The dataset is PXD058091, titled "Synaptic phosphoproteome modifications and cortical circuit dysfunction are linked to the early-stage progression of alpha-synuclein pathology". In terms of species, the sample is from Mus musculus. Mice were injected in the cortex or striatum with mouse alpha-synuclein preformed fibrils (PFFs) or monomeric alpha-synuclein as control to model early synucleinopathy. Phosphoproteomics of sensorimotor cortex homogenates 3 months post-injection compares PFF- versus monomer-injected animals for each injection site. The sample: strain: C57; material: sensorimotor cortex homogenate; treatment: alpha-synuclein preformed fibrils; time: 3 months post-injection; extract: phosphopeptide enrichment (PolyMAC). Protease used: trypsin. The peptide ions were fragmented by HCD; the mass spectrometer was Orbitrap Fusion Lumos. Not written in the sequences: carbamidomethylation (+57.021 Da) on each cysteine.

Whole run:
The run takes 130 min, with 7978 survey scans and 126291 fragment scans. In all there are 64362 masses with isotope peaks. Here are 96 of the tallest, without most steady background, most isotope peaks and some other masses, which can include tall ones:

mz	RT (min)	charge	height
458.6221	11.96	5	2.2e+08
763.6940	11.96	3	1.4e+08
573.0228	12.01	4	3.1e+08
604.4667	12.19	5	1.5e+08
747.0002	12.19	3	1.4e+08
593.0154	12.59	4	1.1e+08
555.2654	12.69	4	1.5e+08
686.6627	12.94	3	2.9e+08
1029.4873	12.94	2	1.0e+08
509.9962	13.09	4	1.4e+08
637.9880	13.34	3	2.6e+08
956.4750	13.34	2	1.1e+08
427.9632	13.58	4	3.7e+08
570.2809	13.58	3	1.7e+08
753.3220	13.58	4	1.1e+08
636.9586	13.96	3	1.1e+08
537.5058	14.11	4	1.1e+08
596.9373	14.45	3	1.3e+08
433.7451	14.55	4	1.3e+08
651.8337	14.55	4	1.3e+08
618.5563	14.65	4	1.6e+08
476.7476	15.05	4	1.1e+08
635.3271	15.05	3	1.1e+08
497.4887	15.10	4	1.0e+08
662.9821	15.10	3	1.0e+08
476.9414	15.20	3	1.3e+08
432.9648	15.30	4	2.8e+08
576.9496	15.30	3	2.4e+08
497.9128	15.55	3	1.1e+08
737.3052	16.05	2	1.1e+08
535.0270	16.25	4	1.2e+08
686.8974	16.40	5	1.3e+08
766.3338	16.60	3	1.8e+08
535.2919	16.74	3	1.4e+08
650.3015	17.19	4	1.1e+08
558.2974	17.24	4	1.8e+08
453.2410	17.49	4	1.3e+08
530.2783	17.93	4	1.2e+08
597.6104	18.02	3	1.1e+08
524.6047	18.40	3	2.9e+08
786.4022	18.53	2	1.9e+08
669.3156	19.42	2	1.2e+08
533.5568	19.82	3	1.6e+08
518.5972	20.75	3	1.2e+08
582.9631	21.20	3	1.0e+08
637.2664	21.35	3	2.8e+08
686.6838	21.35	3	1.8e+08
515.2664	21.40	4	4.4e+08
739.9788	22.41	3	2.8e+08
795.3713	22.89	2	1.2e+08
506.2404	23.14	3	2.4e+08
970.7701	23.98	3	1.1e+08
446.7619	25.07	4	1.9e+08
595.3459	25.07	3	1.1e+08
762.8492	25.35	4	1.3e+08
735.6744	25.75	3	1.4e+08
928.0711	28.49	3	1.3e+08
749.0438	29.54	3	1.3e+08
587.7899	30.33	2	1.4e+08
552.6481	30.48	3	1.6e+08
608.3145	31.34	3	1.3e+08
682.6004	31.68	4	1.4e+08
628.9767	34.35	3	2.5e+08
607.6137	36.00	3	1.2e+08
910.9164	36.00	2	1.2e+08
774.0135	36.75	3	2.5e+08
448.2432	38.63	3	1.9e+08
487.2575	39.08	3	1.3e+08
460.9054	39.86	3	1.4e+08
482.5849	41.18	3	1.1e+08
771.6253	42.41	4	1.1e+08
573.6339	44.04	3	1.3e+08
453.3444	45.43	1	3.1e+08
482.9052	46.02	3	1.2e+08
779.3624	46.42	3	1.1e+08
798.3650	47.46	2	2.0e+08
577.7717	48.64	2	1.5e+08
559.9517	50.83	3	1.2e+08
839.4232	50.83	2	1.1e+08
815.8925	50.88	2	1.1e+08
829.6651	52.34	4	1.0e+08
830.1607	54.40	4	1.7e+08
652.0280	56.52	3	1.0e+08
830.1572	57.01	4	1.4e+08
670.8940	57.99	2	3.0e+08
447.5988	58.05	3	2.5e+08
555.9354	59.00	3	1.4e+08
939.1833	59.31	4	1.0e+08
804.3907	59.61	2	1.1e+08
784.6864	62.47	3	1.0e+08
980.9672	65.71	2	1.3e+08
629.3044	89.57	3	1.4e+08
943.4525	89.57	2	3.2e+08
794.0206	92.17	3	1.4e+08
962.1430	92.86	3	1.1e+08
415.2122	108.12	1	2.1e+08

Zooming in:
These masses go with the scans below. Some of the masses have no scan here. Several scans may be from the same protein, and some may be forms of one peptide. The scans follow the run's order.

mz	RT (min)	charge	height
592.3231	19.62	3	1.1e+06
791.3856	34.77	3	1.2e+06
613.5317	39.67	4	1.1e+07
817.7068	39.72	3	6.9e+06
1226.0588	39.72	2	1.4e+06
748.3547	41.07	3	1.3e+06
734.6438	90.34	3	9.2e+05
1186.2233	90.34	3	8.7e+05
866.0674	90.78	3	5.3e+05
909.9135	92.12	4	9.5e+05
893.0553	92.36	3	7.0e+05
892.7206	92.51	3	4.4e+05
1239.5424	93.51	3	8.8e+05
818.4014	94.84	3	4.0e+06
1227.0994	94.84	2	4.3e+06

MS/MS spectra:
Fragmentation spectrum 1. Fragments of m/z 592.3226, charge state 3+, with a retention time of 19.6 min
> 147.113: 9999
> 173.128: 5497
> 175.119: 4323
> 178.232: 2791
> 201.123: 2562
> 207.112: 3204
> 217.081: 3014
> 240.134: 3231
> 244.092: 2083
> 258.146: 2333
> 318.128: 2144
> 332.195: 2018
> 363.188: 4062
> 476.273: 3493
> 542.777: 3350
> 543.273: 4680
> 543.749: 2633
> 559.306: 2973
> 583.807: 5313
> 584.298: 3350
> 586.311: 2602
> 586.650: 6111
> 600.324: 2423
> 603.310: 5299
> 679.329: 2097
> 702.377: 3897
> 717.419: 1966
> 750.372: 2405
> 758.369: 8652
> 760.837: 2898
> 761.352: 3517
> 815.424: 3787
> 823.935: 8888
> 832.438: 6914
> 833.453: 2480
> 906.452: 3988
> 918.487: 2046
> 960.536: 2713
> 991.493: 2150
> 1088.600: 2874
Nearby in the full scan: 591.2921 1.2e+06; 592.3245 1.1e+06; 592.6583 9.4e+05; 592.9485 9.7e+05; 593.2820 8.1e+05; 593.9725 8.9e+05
Fragment assignments: 147.113 is y1 | 173.128 is LS-CO internal | 201.123 is LS internal | 217.081 is SE internal | 244.092 is DQ internal | 258.146 is y2-H2O | 318.128 is SET internal | 363.188 is y3 | 476.273 is y4 | 559.306 is b5 | 586.311 is precursor-H2O^3 | 586.650 is precursor-NH3^3 | 600.324 is y10-NH3^2 | 717.419 is y6 | 815.424 is b7 | 823.935 is y14^2 | 832.438 is y7 | 960.536 is y8 | 1088.600 is y9
Top candidate: KSETLQQKDQILSEK (0.99)
From: Microtubule-associated protein 1A (Map1a, Q9QYR6)

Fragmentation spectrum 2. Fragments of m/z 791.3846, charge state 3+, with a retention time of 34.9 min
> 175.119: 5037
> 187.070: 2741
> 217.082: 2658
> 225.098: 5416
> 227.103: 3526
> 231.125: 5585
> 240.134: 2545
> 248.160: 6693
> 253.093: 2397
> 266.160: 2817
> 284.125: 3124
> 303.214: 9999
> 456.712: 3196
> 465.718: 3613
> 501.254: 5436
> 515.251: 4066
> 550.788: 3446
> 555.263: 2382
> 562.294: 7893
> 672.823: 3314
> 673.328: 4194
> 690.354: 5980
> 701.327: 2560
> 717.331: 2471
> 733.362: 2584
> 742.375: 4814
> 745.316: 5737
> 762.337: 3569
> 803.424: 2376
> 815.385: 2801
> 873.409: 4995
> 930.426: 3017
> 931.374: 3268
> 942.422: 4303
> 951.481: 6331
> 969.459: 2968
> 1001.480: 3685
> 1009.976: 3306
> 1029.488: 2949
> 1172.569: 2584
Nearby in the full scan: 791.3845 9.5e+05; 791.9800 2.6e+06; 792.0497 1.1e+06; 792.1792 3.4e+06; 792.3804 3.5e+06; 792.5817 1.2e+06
Fragment assignments: 248.160 is y2 | 266.160 is b2 | 550.788 is b12-H2O^2 | 969.459 is y9 | 1001.480 is y20-NH3^2 | 1009.976 is y20^2
Top candidate: KHSPGEITGPGGHFMTSDSSLTK as its M+1 isotope (0.50)
From: Microtubule-associated protein 1A (Map1a, Q9QYR6), if the peptide is right

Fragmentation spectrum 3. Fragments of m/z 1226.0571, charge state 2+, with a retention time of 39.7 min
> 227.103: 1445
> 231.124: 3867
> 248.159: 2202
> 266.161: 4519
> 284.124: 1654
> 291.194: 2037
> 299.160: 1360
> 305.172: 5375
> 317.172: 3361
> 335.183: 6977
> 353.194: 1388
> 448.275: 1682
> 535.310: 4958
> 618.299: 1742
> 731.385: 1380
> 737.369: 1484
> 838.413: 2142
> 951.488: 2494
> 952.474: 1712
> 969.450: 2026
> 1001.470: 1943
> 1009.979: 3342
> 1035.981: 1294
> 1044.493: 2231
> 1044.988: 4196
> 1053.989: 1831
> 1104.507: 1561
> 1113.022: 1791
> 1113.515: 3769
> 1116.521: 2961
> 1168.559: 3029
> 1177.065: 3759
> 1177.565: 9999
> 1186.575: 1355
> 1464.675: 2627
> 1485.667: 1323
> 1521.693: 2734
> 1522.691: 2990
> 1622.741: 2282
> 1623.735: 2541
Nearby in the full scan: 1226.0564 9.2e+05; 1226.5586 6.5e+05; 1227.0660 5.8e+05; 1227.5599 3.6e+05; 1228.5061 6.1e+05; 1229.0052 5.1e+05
Fragment assignments: 248.159 is y2 | 266.161 is b2 | 284.124 is PGE internal | 335.183 is b3-H3PO4 | 448.275 is y4 | 535.310 is y5 | 618.299 is b6-H3PO4 | 731.385 is b7-H3PO4 | 737.369 is y7 | 838.413 is y8 | 969.450 is y9 | 1001.470 is y20-NH3^2 | 1009.979 is y20^2 | 1044.493 is y21-H3PO4^2 | 1044.988 is y21-H3PO4^2 M+1 | 1113.022 is y22-H3PO4^2 | 1113.515 is y22-H3PO4^2 M+1 | 1116.521 is y10 | 1177.065 is precursor-H3PO4^2 | 1177.565 is precursor-H3PO4^2 M+1 | 1464.675 is y14 | 1521.693 is y15 | 1522.691 is y15 M+1 | 1622.741 is y16 | 1623.735 is y16 M+1
Top candidate: KHS(ph)PGEITGPGGHFMTSDSSLTK (0.99)
From: Microtubule-associated protein 1A (Map1a, Q9QYR6)

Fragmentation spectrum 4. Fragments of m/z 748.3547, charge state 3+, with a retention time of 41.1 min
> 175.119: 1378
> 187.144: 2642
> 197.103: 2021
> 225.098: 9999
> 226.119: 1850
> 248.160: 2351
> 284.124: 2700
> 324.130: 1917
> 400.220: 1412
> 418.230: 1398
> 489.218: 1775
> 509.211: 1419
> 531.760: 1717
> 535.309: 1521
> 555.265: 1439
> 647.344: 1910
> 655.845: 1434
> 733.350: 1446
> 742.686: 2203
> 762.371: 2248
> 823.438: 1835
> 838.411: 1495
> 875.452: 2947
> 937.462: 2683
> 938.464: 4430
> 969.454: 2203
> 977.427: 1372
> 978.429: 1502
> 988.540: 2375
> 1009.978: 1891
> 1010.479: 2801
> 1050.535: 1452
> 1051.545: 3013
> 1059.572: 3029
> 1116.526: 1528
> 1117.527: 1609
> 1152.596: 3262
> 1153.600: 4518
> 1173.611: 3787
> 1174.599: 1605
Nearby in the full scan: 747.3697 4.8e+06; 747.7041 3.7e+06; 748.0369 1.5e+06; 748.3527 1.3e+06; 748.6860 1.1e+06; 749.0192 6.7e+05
Compared with scan 3, the neutral mass is about 208.06 Da lighter. Recurring here: scan 3's y2, y5, y8, y9, y10 and y20^2.
Fragment assignments: 197.103 is a2 | 225.098 is b2 | 248.160 is y2 | 284.124 is PGE internal | 535.309 is y5 | 555.265 is b12-H2O^2 | 838.411 is y8 | 969.454 is y9 | 1009.978 is y20^2 | 1010.479 is y20^2 M+1 | 1116.526 is y10 | 1117.527 is y10 M+1
Top candidate: HSPGEITGPGGHFMTSDSSLTK (0.90)
From: Microtubule-associated protein 1A (Map1a, Q9QYR6)

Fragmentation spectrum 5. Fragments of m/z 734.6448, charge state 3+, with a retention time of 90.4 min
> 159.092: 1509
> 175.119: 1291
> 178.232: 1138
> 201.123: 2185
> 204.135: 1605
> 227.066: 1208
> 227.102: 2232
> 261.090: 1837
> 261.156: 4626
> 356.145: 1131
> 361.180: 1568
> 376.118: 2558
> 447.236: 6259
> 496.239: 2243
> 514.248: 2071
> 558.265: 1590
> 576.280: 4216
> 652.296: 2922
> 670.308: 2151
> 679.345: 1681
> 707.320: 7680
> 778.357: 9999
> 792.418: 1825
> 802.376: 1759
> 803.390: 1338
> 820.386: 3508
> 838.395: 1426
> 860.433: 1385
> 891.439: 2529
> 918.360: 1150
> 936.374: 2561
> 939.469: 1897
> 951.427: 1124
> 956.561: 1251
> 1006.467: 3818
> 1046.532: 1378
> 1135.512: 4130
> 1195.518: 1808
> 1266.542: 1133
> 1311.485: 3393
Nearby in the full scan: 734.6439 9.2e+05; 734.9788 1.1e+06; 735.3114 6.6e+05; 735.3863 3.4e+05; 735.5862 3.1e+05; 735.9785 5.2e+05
Fragment assignments: 159.092 is immonium W | 201.123 is SL internal | 204.135 is y2 | 227.102 is PE internal | 261.090 is ME internal | 261.156 is y3 | 376.118 is MED internal | 447.236 is y4 | 496.239 is b5-H2O | 514.248 is b5 | 558.265 is y5-H2O | 576.280 is y5 | 670.308 is b7-H3PO4 | 707.320 is y6 | 778.357 is y7 | 838.395 is b9-H3PO4 | 891.439 is y8 | 918.360 is b9-H2O | 936.374 is b9 | 1006.467 is y9 | 1135.512 is y10 | 1266.542 is y11 | 1311.485 is b12
Top candidate: SPESLSS(ph)PAMEDLAMEWGGK (0.55) / S(ph)PESLSSPAMEDLAMEWGGK (0.30) / SPESLS(ph)SPAMEDLAMEWGGK (0.10)
From: Microtubule-associated protein 1A (Map1a, Q9QYR6)

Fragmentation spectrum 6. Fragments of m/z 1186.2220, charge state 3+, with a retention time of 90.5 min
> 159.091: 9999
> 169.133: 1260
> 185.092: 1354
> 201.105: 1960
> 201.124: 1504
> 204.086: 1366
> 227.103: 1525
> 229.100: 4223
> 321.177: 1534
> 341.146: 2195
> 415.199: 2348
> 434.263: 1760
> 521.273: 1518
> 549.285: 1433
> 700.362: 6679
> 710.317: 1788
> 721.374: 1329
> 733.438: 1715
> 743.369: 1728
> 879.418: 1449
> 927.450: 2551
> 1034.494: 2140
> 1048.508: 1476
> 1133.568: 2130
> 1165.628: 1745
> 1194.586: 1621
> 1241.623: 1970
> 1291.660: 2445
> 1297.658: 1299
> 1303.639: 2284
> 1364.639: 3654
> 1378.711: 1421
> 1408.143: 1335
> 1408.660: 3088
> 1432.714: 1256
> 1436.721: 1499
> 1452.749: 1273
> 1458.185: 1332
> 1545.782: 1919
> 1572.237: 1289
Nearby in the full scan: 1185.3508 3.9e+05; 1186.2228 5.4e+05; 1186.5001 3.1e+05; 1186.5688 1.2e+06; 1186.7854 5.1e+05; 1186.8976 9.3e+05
Fragment assignments: 159.091 is immonium W | 201.124 is a2 | 321.177 is y3 | 415.199 is b3 | 434.263 is y4 | 549.285 is y5 | 927.450 is y17-NH3^2 | 1291.660 is y12 | 1364.639 is y25^2 | 1378.711 is y13 | 1408.143 is y26^2
Top candidate: DLWPMVSPEDTQSLSFSEESPSKETSLDISSK (0.90)
From: Microtubule-associated protein 1A (Map1a, Q9QYR6)

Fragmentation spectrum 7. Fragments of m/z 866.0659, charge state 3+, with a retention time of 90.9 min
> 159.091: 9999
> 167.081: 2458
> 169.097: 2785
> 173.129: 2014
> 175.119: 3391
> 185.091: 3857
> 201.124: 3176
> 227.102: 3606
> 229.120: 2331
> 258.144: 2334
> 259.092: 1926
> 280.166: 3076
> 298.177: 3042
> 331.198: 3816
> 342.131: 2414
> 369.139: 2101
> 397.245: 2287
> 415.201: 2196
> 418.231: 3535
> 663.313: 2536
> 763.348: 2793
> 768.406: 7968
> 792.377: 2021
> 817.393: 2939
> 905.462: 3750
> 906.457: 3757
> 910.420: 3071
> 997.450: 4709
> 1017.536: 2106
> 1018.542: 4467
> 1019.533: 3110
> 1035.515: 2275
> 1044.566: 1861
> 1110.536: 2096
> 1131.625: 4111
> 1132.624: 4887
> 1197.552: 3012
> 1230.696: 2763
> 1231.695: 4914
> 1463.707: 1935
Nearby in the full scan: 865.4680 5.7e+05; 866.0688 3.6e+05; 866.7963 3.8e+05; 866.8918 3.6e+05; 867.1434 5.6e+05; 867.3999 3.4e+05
Fragment assignments: 159.091 is immonium W | 201.124 is a2 | 229.120 is b2 | 331.198 is y3 | 342.131 is PED internal | 415.201 is b3 | 418.231 is y4 | 663.313 is y12^2 | 763.348 is y7 | 910.420 is y8 | 997.450 is y9 | 1110.536 is y10 | 1197.552 is y11
Top candidate: DLWPMVSPEDTQSLSFSEESPSK (0.90)
From: Microtubule-associated protein 1A (Map1a, Q9QYR6)

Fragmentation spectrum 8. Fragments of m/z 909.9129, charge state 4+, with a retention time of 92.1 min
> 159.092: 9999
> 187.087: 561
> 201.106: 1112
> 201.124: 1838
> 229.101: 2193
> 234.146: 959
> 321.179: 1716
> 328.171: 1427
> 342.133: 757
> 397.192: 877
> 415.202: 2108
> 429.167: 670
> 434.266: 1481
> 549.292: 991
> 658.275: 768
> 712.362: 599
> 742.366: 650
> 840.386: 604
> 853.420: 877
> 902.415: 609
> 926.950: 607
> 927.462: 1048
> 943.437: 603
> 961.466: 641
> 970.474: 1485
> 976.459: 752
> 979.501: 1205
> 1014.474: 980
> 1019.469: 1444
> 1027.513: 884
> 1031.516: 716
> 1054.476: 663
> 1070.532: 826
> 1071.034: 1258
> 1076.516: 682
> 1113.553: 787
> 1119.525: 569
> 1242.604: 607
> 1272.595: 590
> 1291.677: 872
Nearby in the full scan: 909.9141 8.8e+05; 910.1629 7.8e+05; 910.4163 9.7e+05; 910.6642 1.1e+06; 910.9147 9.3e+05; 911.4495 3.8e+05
Relative to scan 6, this peptide measures about 79.98 Da heavier. Recurring here: scan 6's b3, y3, y4, y5 and y12.
Fragment assignments: 159.092 is immonium W | 201.106 is PM-CO internal | 201.124 is a2 | 229.101 is PM internal | 234.146 is y2 | 321.179 is y3 | 328.171 is PMV internal | 342.133 is PED internal | 397.192 is b3-H2O | 415.202 is b3 | 429.167 is SPED internal | 434.266 is y4 | 549.292 is y5 | 658.275 is PEDTQS internal | 742.366 is b6 | 853.420 is y16-H3PO4^2 | 902.415 is y16^2 | 926.950 is y17-H3PO4^2 | 970.474 is y18-H3PO4^2 | 979.501 is y9 | 1019.469 is y18^2 | 1070.532 is y20-H3PO4^2 | 1071.034 is y20-H3PO4^2 M+1 | 1119.525 is y20^2 | 1242.604 is y23-H3PO4^2 | 1291.677 is y12
Top candidate: DLWPMVSPEDTQSLSFSEES(ph)PSKETSLDISSK (0.60) / DLWPMVSPEDTQSLSFS(ph)EESPSKETSLDISSK (0.25)
From: Microtubule-associated protein 1A (Map1a, Q9QYR6)

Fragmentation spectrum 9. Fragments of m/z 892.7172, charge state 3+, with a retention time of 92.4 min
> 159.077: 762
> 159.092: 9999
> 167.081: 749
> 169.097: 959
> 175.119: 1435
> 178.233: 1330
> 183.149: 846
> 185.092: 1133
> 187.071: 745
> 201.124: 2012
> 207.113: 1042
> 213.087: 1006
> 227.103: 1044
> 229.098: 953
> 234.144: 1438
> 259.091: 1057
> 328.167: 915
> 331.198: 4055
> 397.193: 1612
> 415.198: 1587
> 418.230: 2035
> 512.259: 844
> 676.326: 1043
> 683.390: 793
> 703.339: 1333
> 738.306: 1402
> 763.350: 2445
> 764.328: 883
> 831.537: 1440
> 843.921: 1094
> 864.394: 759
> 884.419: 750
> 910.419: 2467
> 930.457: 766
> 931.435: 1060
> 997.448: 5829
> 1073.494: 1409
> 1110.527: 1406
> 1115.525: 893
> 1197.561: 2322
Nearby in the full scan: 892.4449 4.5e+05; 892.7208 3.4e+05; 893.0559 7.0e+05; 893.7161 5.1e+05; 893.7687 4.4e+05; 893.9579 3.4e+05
Compared with scan 7, the neutral mass is about 79.95 Da heavier. Shared peaks include scan 7's b3, y3, y4, y7, y8, y9, y10 and y11.
Fragment assignments: 159.092 is immonium W | 167.081 is SP-H2O internal | 185.092 is SP internal | 201.124 is a2 | 227.103 is PE internal | 234.144 is y2 | 259.091 is EE internal | 328.167 is PMV internal | 331.198 is y3 | 397.193 is b3-H2O | 415.198 is b3 | 418.230 is y4 | 512.259 is b4 | 676.326 is y6 | 763.350 is y7 | 910.419 is y8 | 997.448 is y9 | 1110.527 is y10 | 1197.561 is y11
Top candidate: DLWPMVS(ph)PEDTQSLSFSEESPSK (0.90) / DLWPMVSPEDT(ph)QSLSFSEESPSK (0.05)
From: Microtubule-associated protein 1A (Map1a, Q9QYR6)

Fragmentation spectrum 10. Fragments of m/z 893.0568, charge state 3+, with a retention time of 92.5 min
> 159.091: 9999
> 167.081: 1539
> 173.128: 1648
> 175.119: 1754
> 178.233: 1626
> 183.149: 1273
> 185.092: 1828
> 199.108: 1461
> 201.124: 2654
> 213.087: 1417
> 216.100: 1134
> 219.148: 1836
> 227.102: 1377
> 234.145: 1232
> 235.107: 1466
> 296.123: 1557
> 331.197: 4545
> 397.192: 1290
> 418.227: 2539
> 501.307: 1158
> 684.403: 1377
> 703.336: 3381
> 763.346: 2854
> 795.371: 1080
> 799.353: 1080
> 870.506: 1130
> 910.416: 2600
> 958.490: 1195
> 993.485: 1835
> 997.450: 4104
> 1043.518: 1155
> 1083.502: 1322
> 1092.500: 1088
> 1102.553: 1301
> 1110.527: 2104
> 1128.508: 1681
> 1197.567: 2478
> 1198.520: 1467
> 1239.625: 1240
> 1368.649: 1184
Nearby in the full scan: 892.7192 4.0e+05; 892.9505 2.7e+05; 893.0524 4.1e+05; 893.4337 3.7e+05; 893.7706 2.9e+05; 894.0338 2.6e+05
Fragment assignments: 159.091 is immonium W | 167.081 is SP-H2O internal | 185.092 is SP internal | 199.108 is PE-CO internal | 201.124 is a2 | 216.100 is QS internal | 227.102 is PE internal | 234.145 is y2 | 235.107 is SF internal | 331.197 is y3 | 397.192 is b3-H2O | 418.227 is y4 | 763.346 is y7 | 910.416 is y8 | 997.450 is y9 | 1110.527 is y10 | 1197.567 is y11
Top candidate: DLWPMVS(ph)PEDTQSLSFSEESPSK as its M+1 isotope (0.85) / DLWPMVSPEDT(ph)QSLSFSEESPSK as its M+1 isotope (0.05)
From: Microtubule-associated protein 1A (Map1a, Q9QYR6)

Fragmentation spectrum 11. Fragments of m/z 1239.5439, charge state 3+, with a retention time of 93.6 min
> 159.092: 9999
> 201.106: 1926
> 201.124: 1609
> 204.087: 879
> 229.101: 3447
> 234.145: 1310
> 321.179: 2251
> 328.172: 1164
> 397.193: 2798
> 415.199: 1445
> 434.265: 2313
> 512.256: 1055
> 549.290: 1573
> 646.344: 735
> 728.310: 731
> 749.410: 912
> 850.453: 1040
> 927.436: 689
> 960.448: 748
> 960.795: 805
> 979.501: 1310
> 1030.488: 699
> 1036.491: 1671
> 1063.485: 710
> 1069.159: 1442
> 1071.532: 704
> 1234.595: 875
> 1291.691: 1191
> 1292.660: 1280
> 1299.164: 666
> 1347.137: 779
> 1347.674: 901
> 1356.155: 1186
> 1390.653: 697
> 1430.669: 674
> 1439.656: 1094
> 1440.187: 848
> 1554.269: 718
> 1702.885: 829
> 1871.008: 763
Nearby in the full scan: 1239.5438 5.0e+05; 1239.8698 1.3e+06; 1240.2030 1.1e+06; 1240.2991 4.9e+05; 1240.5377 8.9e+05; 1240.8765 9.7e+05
Fragment assignments: 159.092 is immonium W | 201.106 is PM-CO internal | 201.124 is a2 | 229.101 is PM internal | 234.145 is y2 | 321.179 is y3 | 328.172 is PMV internal | 397.193 is b3-H2O | 415.199 is b3 | 434.265 is y4 | 512.256 is b4 | 549.290 is y5 | 646.344 is y12^2 | 749.410 is y7 | 850.453 is y8 | 979.501 is y9 | 1291.691 is y12
Top candidate: DLWPMVS(ph)PEDTQSLSFSEES(ph)PSKETSLDISSK (0.35) / DLWPMVS(ph)PEDTQSLSFS(ph)EESPSKETSLDISSK (0.10) / DLWPMVS(ph)PEDTQSLS(ph)FSEESPSKETSLDISSK (0.10) / DLWPMVS(ph)PEDTQS(ph)LSFSEESPSKETSLDISSK (0.05)
From: Microtubule-associated protein 1A (Map1a, Q9QYR6), if the peptide is right

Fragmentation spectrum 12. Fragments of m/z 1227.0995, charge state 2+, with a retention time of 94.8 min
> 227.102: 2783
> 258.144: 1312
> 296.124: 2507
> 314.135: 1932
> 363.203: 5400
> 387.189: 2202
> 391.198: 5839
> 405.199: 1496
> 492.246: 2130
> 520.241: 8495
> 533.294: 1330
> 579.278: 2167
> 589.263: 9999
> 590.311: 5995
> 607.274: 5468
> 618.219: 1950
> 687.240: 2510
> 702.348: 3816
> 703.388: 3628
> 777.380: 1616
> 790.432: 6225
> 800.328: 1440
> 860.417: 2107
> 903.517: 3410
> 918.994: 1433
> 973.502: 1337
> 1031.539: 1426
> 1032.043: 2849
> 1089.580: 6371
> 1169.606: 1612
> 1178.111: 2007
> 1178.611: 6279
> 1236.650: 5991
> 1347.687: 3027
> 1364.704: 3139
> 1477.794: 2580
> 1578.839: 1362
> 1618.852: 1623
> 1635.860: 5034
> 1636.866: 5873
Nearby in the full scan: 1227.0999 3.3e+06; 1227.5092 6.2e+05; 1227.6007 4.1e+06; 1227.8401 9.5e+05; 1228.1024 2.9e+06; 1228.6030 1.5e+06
Fragment assignments: 227.102 is PE internal | 258.144 is y2-H2O | 296.124 is PES-H2O internal | 314.135 is PES internal | 387.189 is y3-H2O | 391.198 is b4-H3PO4 | 405.199 is y3 | 520.241 is b5-H3PO4 | 533.294 is y4 | 590.311 is y5 | 607.274 is b6-H3PO4 | 618.219 is b5 | 687.240 is b6-H2O | 777.380 is b8-H3PO4 | 790.432 is y7 | 800.328 is b7-H2O | 903.517 is y8 | 1031.539 is y19^2 | 1032.043 is y19^2 M+1 | 1089.580 is y10 | 1178.111 is precursor-H3PO4^2 | 1236.650 is y11 | 1347.687 is y12-NH3 | 1364.704 is y12 | 1477.794 is y13 | 1578.839 is y14 | 1635.860 is y15 | 1636.866 is y15 M+1
Top candidate: (pyro)-QLS(ph)PESLGTLQFGELSLGKEEK (0.99)
From: Microtubule-associated protein 1A (Map1a, Q9QYR6)

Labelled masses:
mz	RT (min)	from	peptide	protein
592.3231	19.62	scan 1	KSETLQQKDQILSEK	Map1a
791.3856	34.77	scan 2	KHSPGEITGPGGHFMTSDSSLTK as its M+1 isotope (uncertain)	Map1a, if the peptide is right
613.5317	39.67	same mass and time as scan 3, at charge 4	KHS(ph)PGEITGPGGHFMTSDSSLTK	Map1a
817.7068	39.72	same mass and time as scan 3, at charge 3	KHS(ph)PGEITGPGGHFMTSDSSLTK	Map1a
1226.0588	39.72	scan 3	KHS(ph)PGEITGPGGHFMTSDSSLTK	Map1a
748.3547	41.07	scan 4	HSPGEITGPGGHFMTSDSSLTK	Map1a
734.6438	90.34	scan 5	SPESLSS(ph)PAMEDLAMEWGGK (site uncertain)	Map1a
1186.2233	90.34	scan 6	DLWPMVSPEDTQSLSFSEESPSKETSLDISSK	Map1a
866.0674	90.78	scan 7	DLWPMVSPEDTQSLSFSEESPSK	Map1a
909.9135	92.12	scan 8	DLWPMVSPEDTQSLSFSEES(ph)PSKETSLDISSK (site uncertain)	Map1a
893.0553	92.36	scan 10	DLWPMVS(ph)PEDTQSLSFSEESPSK as its M+1 isotope (site uncertain)	Map1a
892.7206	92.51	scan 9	DLWPMVS(ph)PEDTQSLSFSEESPSK (site uncertain)	Map1a
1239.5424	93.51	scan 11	DLWPMVS(ph)PEDTQSLSFSEES(ph)PSKETSLDISSK (only a guess)	Map1a, if the peptide is right
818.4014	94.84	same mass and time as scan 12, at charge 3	(pyro)-QLS(ph)PESLGTLQFGELSLGKEEK	Map1a
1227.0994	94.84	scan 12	(pyro)-QLS(ph)PESLGTLQFGELSLGKEEK	Map1a

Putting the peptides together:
- Scans 1, 3, 4, 5, 6, 7, 8, 9, 10 and 12: 7 peptides of Microtubule-associated protein 1A (Map1a, Q9QYR6). These scans cover residues 1171-1224, 1287-1329 and 1348-1362 of its 2776 residues. Scans 2 and 11 may belong here too.